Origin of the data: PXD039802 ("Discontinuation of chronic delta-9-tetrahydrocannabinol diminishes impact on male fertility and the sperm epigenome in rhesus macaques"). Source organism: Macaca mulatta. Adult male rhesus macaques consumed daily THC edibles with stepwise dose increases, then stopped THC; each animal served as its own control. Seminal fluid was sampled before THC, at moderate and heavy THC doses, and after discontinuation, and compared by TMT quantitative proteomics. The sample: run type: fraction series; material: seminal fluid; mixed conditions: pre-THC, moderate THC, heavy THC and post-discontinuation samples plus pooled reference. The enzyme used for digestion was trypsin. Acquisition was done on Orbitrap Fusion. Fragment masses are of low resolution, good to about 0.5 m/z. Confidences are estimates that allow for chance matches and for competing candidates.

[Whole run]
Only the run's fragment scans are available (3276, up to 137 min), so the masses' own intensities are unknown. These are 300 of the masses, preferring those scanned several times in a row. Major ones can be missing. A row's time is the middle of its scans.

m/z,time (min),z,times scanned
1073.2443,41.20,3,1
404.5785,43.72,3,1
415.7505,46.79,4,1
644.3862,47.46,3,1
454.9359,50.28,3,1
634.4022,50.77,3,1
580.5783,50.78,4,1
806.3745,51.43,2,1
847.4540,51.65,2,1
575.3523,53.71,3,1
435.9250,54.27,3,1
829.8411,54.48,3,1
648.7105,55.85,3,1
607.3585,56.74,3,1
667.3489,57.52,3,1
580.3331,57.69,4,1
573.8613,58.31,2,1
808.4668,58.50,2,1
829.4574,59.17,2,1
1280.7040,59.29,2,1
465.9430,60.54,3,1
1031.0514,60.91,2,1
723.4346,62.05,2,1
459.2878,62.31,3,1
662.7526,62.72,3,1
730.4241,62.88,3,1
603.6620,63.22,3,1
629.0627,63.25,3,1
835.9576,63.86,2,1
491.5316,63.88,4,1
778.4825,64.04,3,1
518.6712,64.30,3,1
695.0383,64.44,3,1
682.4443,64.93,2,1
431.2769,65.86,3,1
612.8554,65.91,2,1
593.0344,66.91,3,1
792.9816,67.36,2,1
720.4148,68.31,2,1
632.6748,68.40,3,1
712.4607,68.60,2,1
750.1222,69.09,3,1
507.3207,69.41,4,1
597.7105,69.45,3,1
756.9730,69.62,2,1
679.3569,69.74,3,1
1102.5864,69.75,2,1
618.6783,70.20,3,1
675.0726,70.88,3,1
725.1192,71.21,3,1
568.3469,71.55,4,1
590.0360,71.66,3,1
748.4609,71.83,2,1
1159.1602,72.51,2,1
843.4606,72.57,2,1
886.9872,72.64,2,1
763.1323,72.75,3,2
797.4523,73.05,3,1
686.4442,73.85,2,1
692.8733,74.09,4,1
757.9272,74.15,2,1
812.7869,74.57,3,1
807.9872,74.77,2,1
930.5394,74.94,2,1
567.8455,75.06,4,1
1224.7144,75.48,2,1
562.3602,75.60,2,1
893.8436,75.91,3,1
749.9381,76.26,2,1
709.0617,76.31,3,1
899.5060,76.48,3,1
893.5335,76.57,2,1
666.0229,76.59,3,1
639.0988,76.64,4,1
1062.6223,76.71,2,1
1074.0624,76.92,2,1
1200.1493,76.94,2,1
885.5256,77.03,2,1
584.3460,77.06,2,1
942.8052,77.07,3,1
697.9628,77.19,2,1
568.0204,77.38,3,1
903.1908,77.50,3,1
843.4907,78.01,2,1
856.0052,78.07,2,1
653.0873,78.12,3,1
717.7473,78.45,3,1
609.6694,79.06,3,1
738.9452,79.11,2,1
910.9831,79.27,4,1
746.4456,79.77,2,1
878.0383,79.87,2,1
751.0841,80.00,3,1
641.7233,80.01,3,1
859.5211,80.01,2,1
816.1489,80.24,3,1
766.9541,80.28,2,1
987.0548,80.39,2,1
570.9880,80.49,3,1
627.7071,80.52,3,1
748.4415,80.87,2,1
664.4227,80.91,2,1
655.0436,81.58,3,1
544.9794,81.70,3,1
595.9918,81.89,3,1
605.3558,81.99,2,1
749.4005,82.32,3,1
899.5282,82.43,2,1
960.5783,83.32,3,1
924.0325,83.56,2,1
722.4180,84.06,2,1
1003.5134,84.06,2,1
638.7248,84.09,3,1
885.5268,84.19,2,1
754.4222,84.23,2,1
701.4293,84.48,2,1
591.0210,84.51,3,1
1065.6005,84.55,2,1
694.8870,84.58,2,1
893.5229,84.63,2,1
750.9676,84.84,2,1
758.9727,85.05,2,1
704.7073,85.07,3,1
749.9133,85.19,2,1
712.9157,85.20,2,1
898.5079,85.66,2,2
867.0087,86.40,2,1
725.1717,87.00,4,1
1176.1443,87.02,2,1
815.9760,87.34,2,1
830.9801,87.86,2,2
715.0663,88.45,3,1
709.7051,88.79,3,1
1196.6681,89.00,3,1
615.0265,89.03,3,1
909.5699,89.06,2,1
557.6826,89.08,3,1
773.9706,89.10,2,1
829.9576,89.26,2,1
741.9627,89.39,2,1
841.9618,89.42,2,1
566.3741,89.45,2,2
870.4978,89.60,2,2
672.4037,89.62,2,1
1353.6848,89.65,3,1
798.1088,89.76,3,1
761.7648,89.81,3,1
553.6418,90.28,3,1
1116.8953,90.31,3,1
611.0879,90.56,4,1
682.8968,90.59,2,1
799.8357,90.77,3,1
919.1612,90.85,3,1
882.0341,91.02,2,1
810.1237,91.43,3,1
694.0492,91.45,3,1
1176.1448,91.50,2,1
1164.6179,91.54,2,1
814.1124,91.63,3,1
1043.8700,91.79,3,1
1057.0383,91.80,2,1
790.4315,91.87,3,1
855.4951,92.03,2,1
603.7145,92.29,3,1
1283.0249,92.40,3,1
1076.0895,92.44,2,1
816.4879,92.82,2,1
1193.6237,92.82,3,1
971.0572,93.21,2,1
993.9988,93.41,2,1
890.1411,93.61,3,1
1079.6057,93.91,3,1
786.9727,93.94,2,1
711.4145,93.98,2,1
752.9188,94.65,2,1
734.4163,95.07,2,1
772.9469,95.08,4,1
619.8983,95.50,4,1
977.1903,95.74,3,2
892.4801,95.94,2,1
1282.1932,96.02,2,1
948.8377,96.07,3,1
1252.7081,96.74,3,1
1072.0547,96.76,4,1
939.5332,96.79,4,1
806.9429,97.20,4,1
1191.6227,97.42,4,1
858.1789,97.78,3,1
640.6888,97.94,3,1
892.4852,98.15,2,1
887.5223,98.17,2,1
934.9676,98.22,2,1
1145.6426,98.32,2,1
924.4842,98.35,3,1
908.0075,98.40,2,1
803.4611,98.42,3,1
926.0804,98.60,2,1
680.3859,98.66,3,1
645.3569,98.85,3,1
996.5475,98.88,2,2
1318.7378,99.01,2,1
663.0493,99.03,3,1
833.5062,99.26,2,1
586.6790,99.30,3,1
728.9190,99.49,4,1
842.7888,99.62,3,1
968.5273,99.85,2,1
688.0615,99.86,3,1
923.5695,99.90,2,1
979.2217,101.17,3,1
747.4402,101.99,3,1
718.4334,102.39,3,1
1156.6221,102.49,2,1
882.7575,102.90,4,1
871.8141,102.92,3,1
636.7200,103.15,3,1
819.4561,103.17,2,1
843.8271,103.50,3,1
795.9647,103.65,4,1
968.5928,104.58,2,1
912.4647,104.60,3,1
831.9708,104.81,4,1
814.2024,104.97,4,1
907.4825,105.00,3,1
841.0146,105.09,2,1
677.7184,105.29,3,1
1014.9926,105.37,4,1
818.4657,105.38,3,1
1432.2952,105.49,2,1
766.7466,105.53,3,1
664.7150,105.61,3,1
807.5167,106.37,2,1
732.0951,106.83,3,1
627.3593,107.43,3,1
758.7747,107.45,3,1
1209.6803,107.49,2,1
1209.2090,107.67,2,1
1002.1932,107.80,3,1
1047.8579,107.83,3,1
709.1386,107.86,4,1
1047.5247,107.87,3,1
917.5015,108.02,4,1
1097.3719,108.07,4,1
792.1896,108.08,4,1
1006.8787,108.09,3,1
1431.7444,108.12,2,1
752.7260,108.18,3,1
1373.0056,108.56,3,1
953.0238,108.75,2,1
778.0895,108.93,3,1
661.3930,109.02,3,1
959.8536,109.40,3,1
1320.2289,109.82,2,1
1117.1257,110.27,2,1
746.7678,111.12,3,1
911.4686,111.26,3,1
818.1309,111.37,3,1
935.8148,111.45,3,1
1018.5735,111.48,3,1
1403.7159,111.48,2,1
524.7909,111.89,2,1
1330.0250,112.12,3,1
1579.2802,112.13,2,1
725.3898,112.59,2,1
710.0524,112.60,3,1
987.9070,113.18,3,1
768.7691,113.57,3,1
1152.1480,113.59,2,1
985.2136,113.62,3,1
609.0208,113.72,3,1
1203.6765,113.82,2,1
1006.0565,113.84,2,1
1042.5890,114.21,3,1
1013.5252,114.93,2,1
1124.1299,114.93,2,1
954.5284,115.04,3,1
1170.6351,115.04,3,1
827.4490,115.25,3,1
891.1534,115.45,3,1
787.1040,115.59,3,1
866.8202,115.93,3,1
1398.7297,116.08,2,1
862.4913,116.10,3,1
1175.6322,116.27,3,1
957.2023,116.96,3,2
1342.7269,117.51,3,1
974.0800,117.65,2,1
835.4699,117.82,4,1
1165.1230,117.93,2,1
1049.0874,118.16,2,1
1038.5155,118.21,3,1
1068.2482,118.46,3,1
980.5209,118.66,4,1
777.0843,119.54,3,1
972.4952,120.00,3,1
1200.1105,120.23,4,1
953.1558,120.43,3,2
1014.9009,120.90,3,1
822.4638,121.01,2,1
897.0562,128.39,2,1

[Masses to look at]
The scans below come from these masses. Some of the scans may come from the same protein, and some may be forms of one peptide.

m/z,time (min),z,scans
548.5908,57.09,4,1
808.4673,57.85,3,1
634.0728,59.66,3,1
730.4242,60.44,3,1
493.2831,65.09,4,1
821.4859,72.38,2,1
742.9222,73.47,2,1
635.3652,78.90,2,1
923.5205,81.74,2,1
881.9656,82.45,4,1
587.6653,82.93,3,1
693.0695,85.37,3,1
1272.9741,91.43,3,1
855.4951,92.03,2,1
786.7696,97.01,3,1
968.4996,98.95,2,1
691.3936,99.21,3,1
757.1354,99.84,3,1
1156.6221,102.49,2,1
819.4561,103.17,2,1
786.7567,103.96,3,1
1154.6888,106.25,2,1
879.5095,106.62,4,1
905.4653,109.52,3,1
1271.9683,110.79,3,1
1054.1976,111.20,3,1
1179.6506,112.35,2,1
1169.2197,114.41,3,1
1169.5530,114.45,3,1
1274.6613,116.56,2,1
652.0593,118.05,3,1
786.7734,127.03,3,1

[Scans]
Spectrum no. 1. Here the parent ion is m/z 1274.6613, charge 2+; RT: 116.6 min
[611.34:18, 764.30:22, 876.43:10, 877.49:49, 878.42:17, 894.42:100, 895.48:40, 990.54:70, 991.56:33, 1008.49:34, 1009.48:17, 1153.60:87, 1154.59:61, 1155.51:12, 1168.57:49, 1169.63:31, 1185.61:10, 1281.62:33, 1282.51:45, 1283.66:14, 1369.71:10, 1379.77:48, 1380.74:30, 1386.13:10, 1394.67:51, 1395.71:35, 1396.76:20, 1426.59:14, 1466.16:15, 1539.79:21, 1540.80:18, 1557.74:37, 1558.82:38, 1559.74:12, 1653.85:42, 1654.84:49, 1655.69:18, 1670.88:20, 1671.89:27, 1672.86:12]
Top candidate: no reliable match

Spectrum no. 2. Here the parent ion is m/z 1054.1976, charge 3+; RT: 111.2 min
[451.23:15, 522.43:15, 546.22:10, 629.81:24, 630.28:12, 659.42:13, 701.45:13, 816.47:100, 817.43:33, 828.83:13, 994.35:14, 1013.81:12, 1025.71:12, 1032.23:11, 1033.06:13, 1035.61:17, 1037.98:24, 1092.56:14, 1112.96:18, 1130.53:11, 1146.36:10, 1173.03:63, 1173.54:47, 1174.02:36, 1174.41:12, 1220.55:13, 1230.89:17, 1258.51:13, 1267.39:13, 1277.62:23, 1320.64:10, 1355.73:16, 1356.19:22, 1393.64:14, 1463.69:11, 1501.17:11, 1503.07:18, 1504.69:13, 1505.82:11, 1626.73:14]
Top candidate: (tmtpro)-AIVLDPC(cam)QGYLYWADWDMHAK(tmtpro) [secure, 99%]
Peaks accounted for: y1+ 451.23; y2+ 522.43; y6++ 546.22; b9++ 629.81; y3+ 659.42; b4+ 701.45; b5+ 816.47; b5+ 13C 817.43; b15++ or y14-H2O++ 1035.61; y16++ 1173.03; y17++ 1230.89; b9+ 1258.51; y8+ 1277.62; b20++ 1355.73; y20++ 1393.64; y9+ 1463.69; y10+ 1626.73

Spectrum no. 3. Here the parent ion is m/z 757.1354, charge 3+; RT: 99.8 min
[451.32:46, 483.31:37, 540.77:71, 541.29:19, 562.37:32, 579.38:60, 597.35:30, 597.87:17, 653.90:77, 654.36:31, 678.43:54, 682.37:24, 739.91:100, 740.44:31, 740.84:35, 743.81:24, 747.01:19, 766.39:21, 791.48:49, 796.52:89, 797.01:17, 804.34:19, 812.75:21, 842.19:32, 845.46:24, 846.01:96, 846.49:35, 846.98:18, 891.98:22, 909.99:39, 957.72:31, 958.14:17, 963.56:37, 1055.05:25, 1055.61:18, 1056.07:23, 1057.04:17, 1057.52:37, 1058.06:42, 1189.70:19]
Top candidate: (tmtpro)-K(tmtpro)IDDLIGDLVQK(tmtpro) [secure, 99%]
Peaks accounted for: y1+ 451.32; b3++ 483.31; b4++ 540.77; y2+ 579.38; b5++ 597.35; b6++ 653.90; y3+ 678.43; b7++ 682.37; b8++ 739.91; y4+ 791.48; b9++ 796.52; b10++ 846.01; b11++ 909.99; y6+ 963.56; y8+ 1189.70

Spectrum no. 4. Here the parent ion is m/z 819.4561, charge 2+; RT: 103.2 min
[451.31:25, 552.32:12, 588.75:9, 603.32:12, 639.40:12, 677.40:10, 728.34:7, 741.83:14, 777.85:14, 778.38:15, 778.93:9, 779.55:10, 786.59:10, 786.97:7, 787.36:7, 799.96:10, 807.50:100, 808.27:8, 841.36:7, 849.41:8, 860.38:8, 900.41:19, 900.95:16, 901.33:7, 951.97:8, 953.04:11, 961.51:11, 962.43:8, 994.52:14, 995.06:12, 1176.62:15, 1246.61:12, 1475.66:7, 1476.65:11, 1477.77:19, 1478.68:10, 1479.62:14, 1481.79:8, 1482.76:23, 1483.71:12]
Top candidate: (tmtpro)-SWVTALQLMER [probable, 90%]
Peaks accounted for: b3+ 677.40; b4+ 778.38; b5+ 849.41; y7+ 860.38; y8+ 961.51; y10+ 1246.61

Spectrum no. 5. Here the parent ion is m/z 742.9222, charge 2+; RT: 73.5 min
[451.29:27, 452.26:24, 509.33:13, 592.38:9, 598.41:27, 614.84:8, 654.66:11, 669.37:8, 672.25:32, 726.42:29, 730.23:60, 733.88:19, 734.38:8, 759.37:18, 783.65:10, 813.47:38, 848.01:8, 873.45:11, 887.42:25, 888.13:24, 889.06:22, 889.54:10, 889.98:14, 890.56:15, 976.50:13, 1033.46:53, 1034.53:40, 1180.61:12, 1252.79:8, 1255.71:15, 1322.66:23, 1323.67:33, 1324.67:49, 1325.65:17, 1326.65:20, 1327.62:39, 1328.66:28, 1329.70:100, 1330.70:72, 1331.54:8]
Top candidate: (tmtpro)-FGYSGAFK(tmtpro) [secure, 99%]
Peaks accounted for: y1+ 451.29; b1+ 452.26; b2+ 509.33; y2+ 598.41; y3+ 669.37; b3+ 672.25; y4+ 726.42; prec-H2O++ 733.88; b4+ 759.37; y5+ 813.47; b6+ 887.42; y6+ 976.50; y7+ 1033.46

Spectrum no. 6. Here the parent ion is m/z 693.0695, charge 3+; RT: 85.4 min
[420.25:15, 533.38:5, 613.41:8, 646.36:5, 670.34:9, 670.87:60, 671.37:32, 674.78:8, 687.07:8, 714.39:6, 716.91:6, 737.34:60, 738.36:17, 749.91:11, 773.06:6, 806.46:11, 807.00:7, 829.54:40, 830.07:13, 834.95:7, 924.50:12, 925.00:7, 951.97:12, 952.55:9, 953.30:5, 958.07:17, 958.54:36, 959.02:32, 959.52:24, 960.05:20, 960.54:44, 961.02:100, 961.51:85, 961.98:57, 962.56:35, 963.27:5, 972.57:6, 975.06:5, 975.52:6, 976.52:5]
Top candidate: (tmtpro)-DLLFK(tmtpro)DSAIGFSR [secure, 99%]
Peaks accounted for: b1+ 420.25; b2+ 533.38; b5++ 613.41; b3+ 646.36; b6++ 670.87; prec-H2O+++ 687.07; b7++ 714.39; y7+ 737.34; y7+ 13C 738.36; b8++ 749.91; y11++ 773.06; b9++ 806.46; y12++ 829.54; b10++ 834.95; b12++ 951.97

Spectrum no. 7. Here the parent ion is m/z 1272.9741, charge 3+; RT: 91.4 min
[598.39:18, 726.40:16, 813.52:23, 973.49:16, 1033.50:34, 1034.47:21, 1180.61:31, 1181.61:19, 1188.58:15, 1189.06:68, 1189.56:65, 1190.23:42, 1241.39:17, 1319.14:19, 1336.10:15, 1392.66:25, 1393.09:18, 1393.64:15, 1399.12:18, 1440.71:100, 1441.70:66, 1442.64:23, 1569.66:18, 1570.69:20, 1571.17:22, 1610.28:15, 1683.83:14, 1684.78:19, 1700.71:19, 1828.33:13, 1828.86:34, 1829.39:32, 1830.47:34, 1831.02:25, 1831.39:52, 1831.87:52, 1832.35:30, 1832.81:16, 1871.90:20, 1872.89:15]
Relative to scan 5, this peptide measures about 2332.07 Da heavier. Recurring here: that scan's y2+, y4+, y5+ and y7+.
Top candidate: (tmtpro)-LC(cam)VGTGENK(tmtpro)C(cam)AFSSQEPYFGYSGAFK(tmtpro) [probable, 90%]
Peaks accounted for: y2+ 598.39; y4+ 726.40; y5+ 813.52; b12++ 973.49; y7+ 1033.50; y7+ 13C 1034.47; y8+ 1180.61; y8+ 13C 1181.61; b16++ 1189.06; b18++ 1319.14; b19++ 1392.66; y19++ 1399.12; y10+ 1440.71; y10+ 13C 1441.70; y11+ 1569.66; y23++ 1571.17; b24++ 1610.28; b25++ 1683.83; y25++ 1700.71; y14+ 1871.90; y14+ 13C 1872.89

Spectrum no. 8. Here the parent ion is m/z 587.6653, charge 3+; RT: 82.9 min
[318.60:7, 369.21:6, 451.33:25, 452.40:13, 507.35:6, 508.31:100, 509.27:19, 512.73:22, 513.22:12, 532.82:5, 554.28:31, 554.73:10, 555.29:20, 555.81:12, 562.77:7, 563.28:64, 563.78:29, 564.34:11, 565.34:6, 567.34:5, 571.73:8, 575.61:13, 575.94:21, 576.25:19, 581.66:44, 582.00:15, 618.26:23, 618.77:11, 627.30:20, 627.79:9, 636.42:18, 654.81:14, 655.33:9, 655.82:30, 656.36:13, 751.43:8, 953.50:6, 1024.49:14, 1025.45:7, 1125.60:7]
Top candidate: (tmtpro)-IFWSDATQGK(tmtpro) [secure, 99%]
Peaks accounted for: y3++ 318.60; y4++ 369.21; y1+ 451.33; y2+ 508.31; y2+ 13C 509.27; b6++ 512.73; b7-H2O++ 554.28; b7++ 563.28; prec-H2O+++ 581.66; b8-H2O++ or y3-H2O+ 618.26; b8++ 627.30; y3+ 636.42; b9++ 655.82; b3+ 751.43; b5+ 953.50; b6+ 1024.49; b6+ 13C 1025.45; b7+ 1125.60

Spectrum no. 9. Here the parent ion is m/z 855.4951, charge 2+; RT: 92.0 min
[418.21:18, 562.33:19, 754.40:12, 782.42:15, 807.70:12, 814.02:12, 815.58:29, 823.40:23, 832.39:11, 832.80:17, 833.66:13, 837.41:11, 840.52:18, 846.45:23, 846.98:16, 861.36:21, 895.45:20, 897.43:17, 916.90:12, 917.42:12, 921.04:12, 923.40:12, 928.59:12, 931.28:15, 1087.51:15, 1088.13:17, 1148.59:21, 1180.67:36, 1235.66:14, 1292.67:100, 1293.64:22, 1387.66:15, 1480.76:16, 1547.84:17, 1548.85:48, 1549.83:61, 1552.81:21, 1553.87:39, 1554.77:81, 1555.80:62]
Top candidate: (tmtpro)-LGSGYLTAIQNLR [secure, 99%]
Peaks accounted for: b1+ 418.21; b3+ 562.33; a5+ 754.40; b5+ 782.42; y7+ 815.58; prec-H2O++ 846.45; b6+ 895.45; y8+ 928.59; y10+ 1148.59; b9+ 1180.67; y11+ 1235.66; y12+ 1292.67; y12+ 13C 1293.64

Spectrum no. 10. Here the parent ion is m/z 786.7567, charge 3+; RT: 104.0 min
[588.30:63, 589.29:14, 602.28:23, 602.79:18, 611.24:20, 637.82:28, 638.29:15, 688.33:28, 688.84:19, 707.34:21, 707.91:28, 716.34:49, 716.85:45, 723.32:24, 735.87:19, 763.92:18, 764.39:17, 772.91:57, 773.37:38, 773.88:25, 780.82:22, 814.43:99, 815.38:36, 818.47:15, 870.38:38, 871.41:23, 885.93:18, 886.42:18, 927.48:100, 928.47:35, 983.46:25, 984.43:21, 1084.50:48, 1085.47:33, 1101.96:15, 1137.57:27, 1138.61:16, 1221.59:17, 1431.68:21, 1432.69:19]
Top candidate: no peptide assigned

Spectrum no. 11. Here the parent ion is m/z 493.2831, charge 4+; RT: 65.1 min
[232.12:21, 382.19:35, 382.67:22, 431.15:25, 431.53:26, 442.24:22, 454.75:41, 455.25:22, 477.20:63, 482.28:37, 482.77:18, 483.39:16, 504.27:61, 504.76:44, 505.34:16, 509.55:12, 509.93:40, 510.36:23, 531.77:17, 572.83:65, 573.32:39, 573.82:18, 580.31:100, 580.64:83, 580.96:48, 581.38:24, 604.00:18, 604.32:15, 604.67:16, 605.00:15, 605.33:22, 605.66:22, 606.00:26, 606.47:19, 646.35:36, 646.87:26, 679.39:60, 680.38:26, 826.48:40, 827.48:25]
Top candidate: (tmtpro)-FAGVFHVEK(tmtpro)N(deam)GR [probable, 95%]
Peaks accounted for: y2+ 232.12; y8+++ 431.53; y5++ 454.75; b6++ 482.28; y6++ 504.27; b7++ 531.77; y7++ 572.83; b3+ 580.31; b10+++ 580.64; y8++ 646.35; b4+ 679.39; b4+ 13C 680.38; b5+ 826.48; b5+ 13C 827.48

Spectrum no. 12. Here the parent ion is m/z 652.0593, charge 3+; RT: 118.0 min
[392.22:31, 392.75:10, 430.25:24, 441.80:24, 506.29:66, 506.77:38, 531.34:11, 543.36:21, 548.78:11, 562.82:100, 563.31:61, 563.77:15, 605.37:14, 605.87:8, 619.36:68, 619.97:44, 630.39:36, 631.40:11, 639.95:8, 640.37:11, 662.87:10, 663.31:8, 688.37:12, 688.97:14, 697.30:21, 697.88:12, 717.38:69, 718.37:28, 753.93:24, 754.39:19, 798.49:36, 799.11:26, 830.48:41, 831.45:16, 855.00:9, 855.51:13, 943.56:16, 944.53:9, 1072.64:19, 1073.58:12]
Top candidate: (tmtpro)-ILHDVELLSSLALAR [secure, 99%]
Peaks accounted for: b4++ 392.22; y4+ 430.25; b5++ 441.80; b6++ 506.29; b2+ 531.34; y5+ 543.36; b7++ 562.82; b8++ 619.36; y6+ 630.39; y6+ 13C 631.40; a3+ 640.37; b9++ 662.87; y7+ 717.38; y7+ 13C 718.37; b11-H2O++ 753.93; b12++ 798.49; y8+ 830.48; y8+ 13C 831.45; b13++ 855.51; y9+ 943.56; y9+ 13C 944.53; y10+ 1072.64; y10+ 13C 1073.58

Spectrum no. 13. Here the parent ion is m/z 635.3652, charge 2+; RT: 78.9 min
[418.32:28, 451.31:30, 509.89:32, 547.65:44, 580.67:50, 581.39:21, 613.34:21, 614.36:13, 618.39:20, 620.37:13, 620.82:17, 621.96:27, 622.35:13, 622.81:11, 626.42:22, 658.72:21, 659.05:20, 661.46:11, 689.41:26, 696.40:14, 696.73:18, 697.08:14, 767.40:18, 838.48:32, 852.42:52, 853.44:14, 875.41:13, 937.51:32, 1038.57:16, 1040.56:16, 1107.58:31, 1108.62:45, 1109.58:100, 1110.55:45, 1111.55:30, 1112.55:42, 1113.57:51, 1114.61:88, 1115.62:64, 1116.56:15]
Top candidate: (tmtpro)-LYWAVTGR [secure, 99%]
Peaks accounted for: b1+ 418.32; b2+ 581.39; prec-H2O++ 626.42; y6+ 689.41; b3+ 767.40; b4+ 838.48; y7+ 852.42; y7+ 13C 853.44; b5+ 937.51; b6+ 1038.57

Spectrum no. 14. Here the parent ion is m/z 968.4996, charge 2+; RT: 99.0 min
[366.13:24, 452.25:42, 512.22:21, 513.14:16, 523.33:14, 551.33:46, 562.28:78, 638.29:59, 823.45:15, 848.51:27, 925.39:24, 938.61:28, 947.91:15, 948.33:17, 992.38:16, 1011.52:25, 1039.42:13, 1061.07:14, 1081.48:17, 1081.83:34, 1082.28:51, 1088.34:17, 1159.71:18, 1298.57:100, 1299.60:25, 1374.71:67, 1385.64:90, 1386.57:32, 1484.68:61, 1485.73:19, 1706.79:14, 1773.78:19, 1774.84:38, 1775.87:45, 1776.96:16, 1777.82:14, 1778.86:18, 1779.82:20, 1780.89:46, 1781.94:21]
Top candidate: (tmtpro)-FVSPLYFTDC(cam)NLR [secure, 99%]
Peaks accounted for: b1+ 452.25; a2+ 523.33; b2+ 551.33; y4+ 562.28; b3+ 638.29; b5+ 848.51; y7+ 925.39; b6+ 1011.52; y8+ 1088.34; y10+ 1298.57; y10+ 13C 1299.60; b9+ 1374.71; y11+ 1385.64; y11+ 13C 1386.57; y12+ 1484.68; y12+ 13C 1485.73

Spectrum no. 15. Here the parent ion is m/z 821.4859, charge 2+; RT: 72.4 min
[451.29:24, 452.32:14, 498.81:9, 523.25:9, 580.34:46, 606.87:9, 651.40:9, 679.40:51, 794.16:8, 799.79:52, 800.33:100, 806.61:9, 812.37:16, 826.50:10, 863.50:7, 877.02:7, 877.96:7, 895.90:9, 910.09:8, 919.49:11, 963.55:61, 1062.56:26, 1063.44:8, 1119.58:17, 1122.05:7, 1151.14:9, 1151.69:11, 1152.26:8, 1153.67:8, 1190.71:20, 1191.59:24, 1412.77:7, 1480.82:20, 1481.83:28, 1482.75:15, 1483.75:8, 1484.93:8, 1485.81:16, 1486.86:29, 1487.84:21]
Top candidate: (tmtpro)-FAGVFHVEK(tmtpro) [secure, 99%]
Peaks accounted for: y1+ 451.29; b2+ 523.25; y2+ or b3+ 580.34; a4+ 651.40; y3+ or b4+ 679.40; prec-H2O++ 812.37; b5+ 826.50; y5+ 963.55; y6+ or b7+ 1062.56; y7+ 1119.58; y8+ 1190.71; b8+ 1191.59

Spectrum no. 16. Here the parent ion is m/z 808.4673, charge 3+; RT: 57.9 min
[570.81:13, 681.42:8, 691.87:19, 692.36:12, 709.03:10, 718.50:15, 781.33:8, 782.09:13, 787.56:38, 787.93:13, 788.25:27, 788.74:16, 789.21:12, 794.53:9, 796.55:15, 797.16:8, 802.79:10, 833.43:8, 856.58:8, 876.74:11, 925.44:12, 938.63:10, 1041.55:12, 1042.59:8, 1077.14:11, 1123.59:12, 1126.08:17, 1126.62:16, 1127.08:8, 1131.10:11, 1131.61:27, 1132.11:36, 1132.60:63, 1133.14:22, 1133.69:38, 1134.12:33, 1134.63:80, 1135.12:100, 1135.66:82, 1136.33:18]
Top candidate: (tmtpro)-LRPVAAEVYGTEEK(tmtpro)PR [probable, 90%]
Peaks accounted for: b8++ 570.81; y9++ 691.87; prec-H2O+++ 802.79; y4+ 833.43; y14++ 925.44; b7+ 1041.55; b7+ 13C 1042.59

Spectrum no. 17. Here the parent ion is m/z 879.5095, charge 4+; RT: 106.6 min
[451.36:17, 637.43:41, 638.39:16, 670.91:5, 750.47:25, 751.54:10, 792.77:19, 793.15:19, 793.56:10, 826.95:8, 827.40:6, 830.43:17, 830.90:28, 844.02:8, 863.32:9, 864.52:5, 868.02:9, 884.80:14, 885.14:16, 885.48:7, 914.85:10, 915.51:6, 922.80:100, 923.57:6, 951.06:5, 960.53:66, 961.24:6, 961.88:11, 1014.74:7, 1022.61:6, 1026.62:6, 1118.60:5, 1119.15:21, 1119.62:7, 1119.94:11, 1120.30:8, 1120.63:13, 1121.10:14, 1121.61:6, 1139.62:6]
Top candidate: (tmtpro)-EK(tmtpro)LTFLEEDDK(tmtpro)DLYILWK(tmtpro) [probable, 90%]
Peaks accounted for: y1+ 451.36; y2+ 637.43; y2+ 13C 638.39; b6++ 670.91; y3+ 750.47; y3+ 13C 751.54; b12+++ 793.15; y8++ 844.02; y4+ 863.32; y4+ 13C 864.52; b14+++ 885.14; b10++ 914.85; b15+++ 922.80; b16+++ 960.53; y11-H2O++ 1014.74; y5+ 1026.62; y6+ 1139.62

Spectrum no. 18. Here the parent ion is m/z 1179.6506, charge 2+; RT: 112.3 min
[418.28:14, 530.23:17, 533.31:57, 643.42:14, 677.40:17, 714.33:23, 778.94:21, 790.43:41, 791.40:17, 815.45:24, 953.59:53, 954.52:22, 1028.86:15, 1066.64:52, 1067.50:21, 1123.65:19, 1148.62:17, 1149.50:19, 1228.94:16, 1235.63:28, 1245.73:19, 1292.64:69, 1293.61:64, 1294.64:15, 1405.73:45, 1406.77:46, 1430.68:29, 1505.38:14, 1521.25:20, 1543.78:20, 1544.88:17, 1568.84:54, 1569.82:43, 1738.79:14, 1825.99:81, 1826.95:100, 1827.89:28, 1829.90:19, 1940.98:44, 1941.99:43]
Relative to scan 9, this peptide measures about 648.31 Da heavier. Shared peaks include scan 9's b1+, y7+, y10+, y11+ and y12+. Moved by the same mass: scan 9's b5+ to 1430.68 (b11+ here), b6+ to 1543.78 (b12+ here).
Top candidate: (tmtpro)-IDSGLYLGSGYLTAIQNLR [secure, 99%]
Peaks accounted for: b1+ 418.28; y4+ 530.23; b2+ 533.31; y5+ 643.42; b4+ 677.40; y6+ 714.33; b5+ 790.43; b5+ 13C 791.40; y7+ 815.45; b6+ 953.59; b6+ 13C 954.52; b7+ 1066.64; b7+ 13C 1067.50; b8+ 1123.65; y10+ 1148.62; y11+ 1235.63; y12+ 1292.64; y12+ 13C 1293.61; y13+ 1405.73; y13+ 13C 1406.77; b11+ 1430.68; b12+ 1543.78; b12+ 13C 1544.88; y14+ 1568.84; y14+ 13C 1569.82; y16+ 1738.79; y17+ 1825.99; y17+ 13C 1826.95; y18+ 1940.98; y18+ 13C 1941.99

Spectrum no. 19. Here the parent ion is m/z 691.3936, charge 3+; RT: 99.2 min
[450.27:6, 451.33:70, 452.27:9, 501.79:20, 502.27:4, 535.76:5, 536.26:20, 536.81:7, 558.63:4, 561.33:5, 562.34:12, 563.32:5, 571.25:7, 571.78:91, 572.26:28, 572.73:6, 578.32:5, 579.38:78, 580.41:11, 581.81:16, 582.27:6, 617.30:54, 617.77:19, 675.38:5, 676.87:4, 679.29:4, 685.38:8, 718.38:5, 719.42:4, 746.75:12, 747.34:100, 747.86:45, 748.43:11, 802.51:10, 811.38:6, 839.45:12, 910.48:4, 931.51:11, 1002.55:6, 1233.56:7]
Top candidate: (tmtpro)-SSPLLEAC(cam)AFLQK(tmtpro) [secure, 99%]
Peaks accounted for: y1+ 451.33; y1+ 13C 452.27; b7++ 501.79; y6++ 536.26; y2-H2O+ 561.33; y2-NH3+ 562.34; y2-NH3+ 13C 563.32; y7++ 571.78; y2+ 579.38; y2+ 13C 580.41; b8++ 581.81; b9++ 617.30; y3-NH3+ 675.38; prec-H2O+++ 685.38; b11++ 747.34; b5+ 802.51; b12++ 811.38; y4+ 839.45; y5+ 910.48; b6+ 931.51; b7+ 1002.55; b9+ 1233.56

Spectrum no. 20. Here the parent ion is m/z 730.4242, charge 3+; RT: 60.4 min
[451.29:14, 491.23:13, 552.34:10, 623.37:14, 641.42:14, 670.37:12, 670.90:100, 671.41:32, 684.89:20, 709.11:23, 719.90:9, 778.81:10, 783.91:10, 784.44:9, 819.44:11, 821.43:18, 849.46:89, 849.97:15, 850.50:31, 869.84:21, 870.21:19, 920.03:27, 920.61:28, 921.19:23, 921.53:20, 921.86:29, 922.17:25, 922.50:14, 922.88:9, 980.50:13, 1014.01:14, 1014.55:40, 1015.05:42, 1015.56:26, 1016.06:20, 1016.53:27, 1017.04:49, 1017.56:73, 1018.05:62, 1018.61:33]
Top candidate: (tmtpro)-WC(cam)AVSK(tmtpro)PEATK(tmtpro) [secure, 99%]
Peaks accounted for: y1+ 451.29; b1+ 491.23; y2+ 552.34; y3+ 623.37; y6++ 641.42; b6++ 670.90; y7++ 684.89; b7++ 719.90; b8++ 783.91; b9++ 819.44; b4+ 821.43; y5+ 849.46; y10++ 849.97; b10++ 869.84

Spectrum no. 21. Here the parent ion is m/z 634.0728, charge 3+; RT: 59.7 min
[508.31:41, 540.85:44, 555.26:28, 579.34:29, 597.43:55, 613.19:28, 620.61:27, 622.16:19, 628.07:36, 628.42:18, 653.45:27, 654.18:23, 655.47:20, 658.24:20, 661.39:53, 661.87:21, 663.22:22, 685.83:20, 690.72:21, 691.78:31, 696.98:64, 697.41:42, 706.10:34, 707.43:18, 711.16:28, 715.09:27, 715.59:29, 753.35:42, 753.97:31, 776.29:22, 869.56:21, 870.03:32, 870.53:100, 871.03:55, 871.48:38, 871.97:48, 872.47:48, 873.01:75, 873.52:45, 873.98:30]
Top candidate: (tmtpro)-K(tmtpro)LTELQAGK(tmtpro) [secure, 98%]
Peaks accounted for: y2+ 508.31; b4++ 540.85; y3+ 579.34; b5++ 597.43; prec-H2O+++ 628.07; b6++ 661.39; b7++ 696.98; y4+ 707.43

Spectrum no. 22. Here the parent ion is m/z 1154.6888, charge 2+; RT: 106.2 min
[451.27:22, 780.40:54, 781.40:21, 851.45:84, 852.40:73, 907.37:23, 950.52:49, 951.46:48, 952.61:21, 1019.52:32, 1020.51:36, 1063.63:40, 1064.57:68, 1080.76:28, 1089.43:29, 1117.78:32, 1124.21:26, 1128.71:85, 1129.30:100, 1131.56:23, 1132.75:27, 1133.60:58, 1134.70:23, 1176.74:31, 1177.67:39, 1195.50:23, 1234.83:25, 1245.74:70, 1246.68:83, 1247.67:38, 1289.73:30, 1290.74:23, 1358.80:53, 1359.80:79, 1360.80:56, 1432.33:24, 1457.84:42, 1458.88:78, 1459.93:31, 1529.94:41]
Top candidate: (tmtpro)-VTASENLLLLVASQNK(tmtpro) [secure, 99%]
Peaks accounted for: y1+ 451.27; y4+ 780.40; y4+ 13C 781.40; y5+ 851.45; y6+ 950.52; b7+ 1019.52; y7+ 1063.63; b8+ 1132.75; y8+ 1176.74; b9+ 1245.74; y9+ 1289.73; y9+ 13C 1290.74; b10+ 1358.80; b11+ 1457.84

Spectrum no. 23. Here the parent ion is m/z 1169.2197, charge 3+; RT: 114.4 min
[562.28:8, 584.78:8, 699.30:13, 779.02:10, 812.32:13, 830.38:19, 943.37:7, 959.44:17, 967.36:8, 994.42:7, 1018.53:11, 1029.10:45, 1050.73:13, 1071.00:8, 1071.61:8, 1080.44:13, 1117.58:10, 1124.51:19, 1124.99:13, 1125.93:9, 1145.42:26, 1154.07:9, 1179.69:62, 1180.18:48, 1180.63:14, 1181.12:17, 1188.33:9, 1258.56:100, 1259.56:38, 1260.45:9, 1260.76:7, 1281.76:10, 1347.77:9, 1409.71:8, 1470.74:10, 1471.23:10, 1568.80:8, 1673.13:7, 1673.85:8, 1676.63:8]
Top candidate: (tmtpro)-MC(cam)SEFWLPDTFGYSAQLPQIMHGC(cam)GIR [secure, 99%]
Peaks accounted for: y5+ 562.28; y10++ 584.78; y6+ 699.30; b4+ 812.32; y7+ 830.38; y8+ 943.37; b5+ 959.44; y18++ 1018.53; y9+ 1071.61; a6+ 1117.58; y20++ 1124.51; b6+ 1145.42; b7+ 1258.56; b7+ 13C 1259.56; y11+ 1281.76; y23++ 1347.77; y12+ 1409.71; b9+ 1470.74

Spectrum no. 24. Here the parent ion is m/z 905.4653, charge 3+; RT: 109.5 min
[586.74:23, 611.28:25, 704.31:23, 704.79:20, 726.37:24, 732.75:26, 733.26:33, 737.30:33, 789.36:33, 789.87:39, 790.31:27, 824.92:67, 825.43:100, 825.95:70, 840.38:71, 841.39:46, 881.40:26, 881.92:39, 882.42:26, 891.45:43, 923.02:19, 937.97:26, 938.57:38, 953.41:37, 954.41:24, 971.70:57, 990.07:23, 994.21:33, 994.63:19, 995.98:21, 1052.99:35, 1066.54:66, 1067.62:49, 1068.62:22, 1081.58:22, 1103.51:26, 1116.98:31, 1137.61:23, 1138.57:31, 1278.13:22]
Top candidate: (tmtpro)-WMDLSEHGFGLALLNDC(cam)K(tmtpro) [secure, 99%]
Peaks accounted for: y2+ 611.28; b9++ 704.31; y3+ 726.37; b10++ 733.26; b3+ 737.30; b11++ 789.87; y12++ or b12++ 824.92; y4+ 840.38; y4+ 13C 841.39; b13++ 881.92; b14++ 937.97; y5+ 953.41; y5+ 13C 954.41; b16++ 1052.99; y6+ 1066.54; y6+ 13C 1067.62; y17-H2O++ 1103.51; y7+ 1137.61

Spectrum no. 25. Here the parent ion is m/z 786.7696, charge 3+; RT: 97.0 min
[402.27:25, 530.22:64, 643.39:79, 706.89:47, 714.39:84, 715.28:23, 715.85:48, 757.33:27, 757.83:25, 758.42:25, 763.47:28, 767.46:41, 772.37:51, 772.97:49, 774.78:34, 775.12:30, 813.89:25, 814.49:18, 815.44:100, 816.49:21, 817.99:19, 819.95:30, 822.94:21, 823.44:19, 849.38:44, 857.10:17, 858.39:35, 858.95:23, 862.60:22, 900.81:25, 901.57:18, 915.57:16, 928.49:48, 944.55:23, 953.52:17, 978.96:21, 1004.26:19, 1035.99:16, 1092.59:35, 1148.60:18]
The same neutral mass as scan 18, at another charge, but 15 min earlier. Recurring here: scan 18's b6+, y4+, y5+, y6+, y7+ and y10+.
Top candidate: (tmtpro)-IDSGLYLGSGYLTAIQNLR [probable, 90%]
Peaks accounted for: y3+ 402.27; y4+ 530.22; y5+ 643.39; b11-H2O++ 706.89; y6+ 714.39; y6+ 13C 715.28; b11++ 715.85; b12-H2O++ 763.47; b12++ or b5-H2O+ 772.37; b13-H2O++ 813.89; y7+ 815.44; y7+ 13C 816.49; b13++ 822.94; b14-H2O++ 849.38; b14++ 858.39; y8+ 928.49; b6+ 953.52; b16++ 978.96; b17++ 1035.99; b18++ 1092.59; y10+ 1148.60

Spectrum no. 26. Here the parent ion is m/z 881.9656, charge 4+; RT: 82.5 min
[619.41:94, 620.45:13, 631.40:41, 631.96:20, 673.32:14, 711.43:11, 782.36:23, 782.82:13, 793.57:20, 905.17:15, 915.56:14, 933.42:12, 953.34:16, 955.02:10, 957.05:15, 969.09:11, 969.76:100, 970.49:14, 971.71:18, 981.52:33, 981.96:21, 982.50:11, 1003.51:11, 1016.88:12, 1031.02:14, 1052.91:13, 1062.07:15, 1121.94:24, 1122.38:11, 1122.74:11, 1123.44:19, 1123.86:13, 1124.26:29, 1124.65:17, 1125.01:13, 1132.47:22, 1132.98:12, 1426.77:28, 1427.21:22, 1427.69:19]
Top candidate: (tmtpro)-RPN(deam)C(cam)YLFFC(cam)PNEEAC(cam)PLK(tmtpro)PAK(tmtpro) [uncertain, 45%]; else (tmtpro)-R(cit)PNC(cam)YLFFC(cam)PNEEAC(cam)PLK(tmtpro)PAK(tmtpro) [outside chance, 15%]; else (tmtpro)-RPNC(cam)YLFFC(cam)PN(deam)EEAC(cam)PLK(tmtpro)PAK(tmtpro) [outside chance, 10%]; else (tmtpro)-RPNC(cam)YLFFC(cam)PNEEAC(cam)PLK(tmtpro)PAK(tmtpro) as its M+1 isotope [outside chance, 10%]; else something unlisted [outside chance, 20%]
Peaks accounted for (first sequence): y3+ 619.41; y3+ 13C 620.45; y6++ 631.40; b3+ 673.32; y7++ 711.43; b9++ 782.36; y11++ 933.42; b18+++ 969.76; y12++ 981.52; b13++ 1016.88; y13++ 1062.07; b15++ 1132.47; y18++ 1426.77

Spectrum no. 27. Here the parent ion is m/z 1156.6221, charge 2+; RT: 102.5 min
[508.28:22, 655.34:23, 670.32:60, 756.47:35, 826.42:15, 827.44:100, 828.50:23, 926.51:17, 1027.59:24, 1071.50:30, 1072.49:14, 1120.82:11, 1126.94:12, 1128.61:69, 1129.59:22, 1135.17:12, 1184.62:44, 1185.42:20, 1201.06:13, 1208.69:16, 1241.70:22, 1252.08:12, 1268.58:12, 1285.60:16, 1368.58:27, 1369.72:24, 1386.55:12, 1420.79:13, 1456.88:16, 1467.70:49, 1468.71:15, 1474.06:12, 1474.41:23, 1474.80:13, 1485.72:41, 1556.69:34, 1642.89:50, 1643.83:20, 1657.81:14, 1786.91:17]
Top candidate: (tmtpro)-SYDWSQITTVATFGK(tmtpro) [secure, 99%]
Peaks accounted for: y2+ 508.28; y3+ 655.34; b3+ 670.32; y4+ 756.47; y5+ 827.44; y5+ 13C 828.50; y6+ 926.51; y7+ 1027.59; b6+ 1071.50; b6+ 13C 1072.49; y8+ 1128.61; y8+ 13C 1129.59; b7+ 1184.62; b7+ 13C 1185.42; y9+ 1241.70; b8-NH3+ 1268.58; b8+ 1285.60; b9-H2O+ 1368.58; y10+ 1369.72; b9+ 1386.55; y11+ 1456.88; b10-H2O+ 1467.70; b10+ 1485.72; b11+ 1556.69; y12+ 1642.89; y12+ 13C 1643.83; b12+ 1657.81; b13-H2O+ 1786.91

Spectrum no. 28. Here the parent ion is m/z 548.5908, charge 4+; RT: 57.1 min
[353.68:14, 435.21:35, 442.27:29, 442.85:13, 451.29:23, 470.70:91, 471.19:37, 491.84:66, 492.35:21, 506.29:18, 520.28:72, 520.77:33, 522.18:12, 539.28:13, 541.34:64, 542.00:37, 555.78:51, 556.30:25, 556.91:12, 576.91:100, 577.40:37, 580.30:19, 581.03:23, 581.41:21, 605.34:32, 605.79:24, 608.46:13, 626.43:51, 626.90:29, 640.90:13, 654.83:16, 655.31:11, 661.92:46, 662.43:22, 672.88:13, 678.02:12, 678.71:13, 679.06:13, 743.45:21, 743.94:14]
Top candidate: (tmtpro)-THYYAVAVVK(tmtpro)K(tmtpro) [secure, 99%]
Peaks accounted for: b3++ 353.68; b4++ 435.21; y1+ 451.29; b5++ 470.70; b6++ 520.28; b7++ 555.78; y5++ 576.91; b8++ 605.34; y6++ 626.43; b9++ 654.83; y7++ 661.92; y8++ 743.45

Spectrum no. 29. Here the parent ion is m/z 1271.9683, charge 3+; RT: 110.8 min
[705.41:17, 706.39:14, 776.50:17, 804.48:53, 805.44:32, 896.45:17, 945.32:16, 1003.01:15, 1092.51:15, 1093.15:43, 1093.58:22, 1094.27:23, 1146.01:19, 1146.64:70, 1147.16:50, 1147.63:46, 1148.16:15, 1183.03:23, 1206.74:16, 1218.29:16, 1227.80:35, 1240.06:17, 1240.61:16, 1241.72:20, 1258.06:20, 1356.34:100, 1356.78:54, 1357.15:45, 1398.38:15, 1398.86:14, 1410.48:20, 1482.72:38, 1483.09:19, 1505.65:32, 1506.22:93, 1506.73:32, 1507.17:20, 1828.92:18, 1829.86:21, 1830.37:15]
Top candidate: (tmtpro)-LVMGVPWYGYDYTC(cam)LNLSEDHVC(cam)TIAK(tmtpro) as its M+1 isotope [uncertain, 40%]; else (tmtpro)-LVMGVPWYGYDYTC(cam)LN(deam)LSEDHVC(cam)TIAK(tmtpro) [outside chance, 15%]; else something unlisted [uncertain, 45%]
The 1 Da shift has two readings: isotope or deamidation.
Peaks accounted for (first sequence): b4+ 705.41; a5+ 776.50; b5+ 804.48; b5+ 13C 805.44; y5+ 896.45; y22++ 1505.65

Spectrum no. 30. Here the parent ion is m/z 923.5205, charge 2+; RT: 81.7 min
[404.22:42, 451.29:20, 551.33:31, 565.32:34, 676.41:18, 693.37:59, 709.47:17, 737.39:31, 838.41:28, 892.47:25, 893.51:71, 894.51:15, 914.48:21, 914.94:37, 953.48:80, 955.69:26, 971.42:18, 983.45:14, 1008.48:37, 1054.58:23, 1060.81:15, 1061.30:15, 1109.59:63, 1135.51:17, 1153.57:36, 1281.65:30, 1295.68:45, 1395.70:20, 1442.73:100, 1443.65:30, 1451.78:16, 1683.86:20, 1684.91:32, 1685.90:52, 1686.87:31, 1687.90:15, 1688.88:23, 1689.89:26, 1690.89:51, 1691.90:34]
Top candidate: (tmtpro)-VFWTDTVQNK(tmtpro) [secure, 99%]
Peaks accounted for: b1+ 404.22; y1+ 451.29; b2+ 551.33; y2+ 565.32; y3-NH3+ 676.41; y3+ 693.37; a3+ 709.47; b3+ 737.39; b4+ 838.41; y5+ 893.51; y5+ 13C 894.51; prec-H2O++ 914.94; b5+ 953.48; y6+ 1008.48; b6+ 1054.58; y7+ 1109.59; b7-H2O+ 1135.51; b7+ 1153.57; b8+ 1281.65; y8+ 1295.68; b9+ 1395.70; y9+ 1442.73; y9+ 13C 1443.65

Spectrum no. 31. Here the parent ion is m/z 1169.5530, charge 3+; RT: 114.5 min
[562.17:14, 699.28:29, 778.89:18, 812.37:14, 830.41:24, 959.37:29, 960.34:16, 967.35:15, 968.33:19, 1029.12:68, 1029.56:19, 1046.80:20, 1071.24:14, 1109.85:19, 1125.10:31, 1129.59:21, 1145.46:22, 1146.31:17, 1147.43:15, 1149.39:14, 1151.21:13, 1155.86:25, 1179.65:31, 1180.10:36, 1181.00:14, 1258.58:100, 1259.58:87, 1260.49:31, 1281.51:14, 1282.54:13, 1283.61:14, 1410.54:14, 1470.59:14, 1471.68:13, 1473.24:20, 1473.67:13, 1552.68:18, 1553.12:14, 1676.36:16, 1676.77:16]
Top candidate: (tmtpro)-MC(cam)SEFWLPDTFGYSAQLPQIMHGC(cam)GIR as its M+1 isotope [uncertain, 60%]; else (tmtpro)-MC(cam)SEFWLPDTFGYSAQ(deam)LPQIMHGC(cam)GIR [outside chance, 20%]; else (tmtpro)-MC(cam)SEFWLPDTFGYSAQLPQ(deam)IMHGC(cam)GIR [outside chance, 5%]
Peaks accounted for (first sequence): y5+ 562.17; y6+ 699.28; b4+ 812.37; y7+ 830.41; b5+ 959.37; b5+ 13C 960.34; y17++ 968.33; b6+ 1145.46; b6+ 13C 1146.31; b7+ 1258.58; b7+ 13C 1259.58; y11+ 1281.51; y11+ 13C 1282.54; b9+ 1470.59; b9+ 13C 1471.68

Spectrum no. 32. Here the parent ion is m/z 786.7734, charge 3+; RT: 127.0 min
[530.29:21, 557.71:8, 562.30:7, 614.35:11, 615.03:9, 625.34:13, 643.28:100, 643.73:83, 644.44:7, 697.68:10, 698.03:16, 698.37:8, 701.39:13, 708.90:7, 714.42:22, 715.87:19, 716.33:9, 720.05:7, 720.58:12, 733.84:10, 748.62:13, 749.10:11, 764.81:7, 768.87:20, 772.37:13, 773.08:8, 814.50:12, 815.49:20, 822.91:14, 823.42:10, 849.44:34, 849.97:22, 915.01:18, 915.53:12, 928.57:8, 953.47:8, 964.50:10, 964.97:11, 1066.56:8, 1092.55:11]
The same precursor as scan 25, but 30 min later. Shared peaks include that scan's b11++, b13++, b18++, y4+, y5+, y6+, y7+ and y8+.
Top candidate: (tmtpro)-IDSGLYLGSGYLTAIQNLR [probable, 90%]
Peaks accounted for: y4+ 530.29; b8++ 562.30; y5-H2O+ or b10-H2O++ 625.34; y5+ 643.28; y6+ 714.42; b11++ 715.87; b12++ or b5-H2O+ 772.37; y7+ 815.49; b13++ 822.91; b14-H2O++ 849.44; b15++ 915.01; y8+ 928.57; b6+ 953.47; b7+ 1066.56; b18++ 1092.55

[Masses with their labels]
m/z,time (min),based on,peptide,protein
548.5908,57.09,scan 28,(tmtpro)-THYYAVAVVK(tmtpro)K(tmtpro),LTF
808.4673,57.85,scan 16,(tmtpro)-LRPVAAEVYGTEEK(tmtpro)PR,LTF
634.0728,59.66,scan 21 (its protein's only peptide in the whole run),(tmtpro)-K(tmtpro)LTELQAGK(tmtpro),Glucosidase 2 subunit beta (G7NL79) (rests on one peptide)
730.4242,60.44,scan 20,(tmtpro)-WC(cam)AVSK(tmtpro)PEATK(tmtpro),LTF
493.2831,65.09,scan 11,(tmtpro)-FAGVFHVEK(tmtpro)N(deam)GR,CD44
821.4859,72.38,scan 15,(tmtpro)-FAGVFHVEK(tmtpro),CD44
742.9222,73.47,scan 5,(tmtpro)-FGYSGAFK(tmtpro),LTF
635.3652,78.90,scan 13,(tmtpro)-LYWAVTGR,LRP2
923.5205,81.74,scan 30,(tmtpro)-VFWTDTVQNK(tmtpro),LRP2
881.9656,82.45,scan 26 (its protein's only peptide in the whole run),(tmtpro)-RPN(deam)C(cam)YLFFC(cam)PNEEAC(cam)PLK(tmtpro)PAK(tmtpro) (modification uncertain),MANSC1 (rests on one peptide)
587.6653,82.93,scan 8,(tmtpro)-IFWSDATQGK(tmtpro),LRP2
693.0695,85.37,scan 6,(tmtpro)-DLLFK(tmtpro)DSAIGFSR,LTF
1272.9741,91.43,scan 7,(tmtpro)-LC(cam)VGTGENK(tmtpro)C(cam)AFSSQEPYFGYSGAFK(tmtpro),LTF
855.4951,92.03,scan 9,(tmtpro)-LGSGYLTAIQNLR,LTF
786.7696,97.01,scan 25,(tmtpro)-IDSGLYLGSGYLTAIQNLR,LTF
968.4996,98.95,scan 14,(tmtpro)-FVSPLYFTDC(cam)NLR,MAN2C1
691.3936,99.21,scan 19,(tmtpro)-SSPLLEAC(cam)AFLQK(tmtpro),LTF
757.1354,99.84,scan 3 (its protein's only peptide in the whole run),(tmtpro)-K(tmtpro)IDDLIGDLVQK(tmtpro),ENPP4 (rests on one peptide)
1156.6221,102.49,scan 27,(tmtpro)-SYDWSQITTVATFGK(tmtpro),Di-N-acetylchitobiase (G8F195)
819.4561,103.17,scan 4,(tmtpro)-SWVTALQLMER,MAN2C1
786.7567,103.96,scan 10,not assigned,-
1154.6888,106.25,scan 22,(tmtpro)-VTASENLLLLVASQNK(tmtpro),LRP2
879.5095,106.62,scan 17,(tmtpro)-EK(tmtpro)LTFLEEDDK(tmtpro)DLYILWK(tmtpro),DPP3
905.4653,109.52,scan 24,(tmtpro)-WMDLSEHGFGLALLNDC(cam)K(tmtpro),MAN2C1
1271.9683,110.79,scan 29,(tmtpro)-LVMGVPWYGYDYTC(cam)LNLSEDHVC(cam)TIAK(tmtpro) as its M+1 isotope (only a guess),"Di-N-acetylchitobiase (G8F195), if the peptide is right"
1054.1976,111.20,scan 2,(tmtpro)-AIVLDPC(cam)QGYLYWADWDMHAK(tmtpro),LRP2
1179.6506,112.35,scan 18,(tmtpro)-IDSGLYLGSGYLTAIQNLR,LTF
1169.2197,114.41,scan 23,(tmtpro)-MC(cam)SEFWLPDTFGYSAQLPQIMHGC(cam)GIR,MAN2C1
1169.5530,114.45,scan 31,(tmtpro)-MC(cam)SEFWLPDTFGYSAQLPQIMHGC(cam)GIR as its M+1 isotope (modification uncertain),MAN2C1
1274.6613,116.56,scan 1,not assigned,-
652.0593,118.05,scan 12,(tmtpro)-ILHDVELLSSLALAR,MAN2C1
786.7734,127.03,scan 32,(tmtpro)-IDSGLYLGSGYLTAIQNLR,LTF

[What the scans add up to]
- Scans 2, 8, 13, 22 and 30: 5 peptides of Low-density lipoprotein receptor-related protein 2 (LRP2, A0A5F8ALS4). These scans cover residues 438-447, 1435-1450, 1485-1494, 1938-1945 and 2516-2536 of its 4660 residues.
- Scans 4, 12, 14, 23, 24 and 31: 5 peptides of Alpha-mannosidase 2C1 (MAN2C1, I0FGW0). These scans cover residues 20-32, 279-289, 364-390, 539-553 and 855-872 of its 1040 residues.
- Scans 5, 6, 7, 9, 16, 18, 19, 20, 25, 28 and 32: 9 peptides of Lactotransferrin (LTF, F7BYZ5). These scans cover residues 27-37, 93-119, 191-216, 353-365, 370-388 and 735-747 of its 747 residues.
- Scans 11 and 15: 2 peptides of CD44 antigen (CD44, F6ZDZ8). These scans cover residues 30-41 of its 742 residues.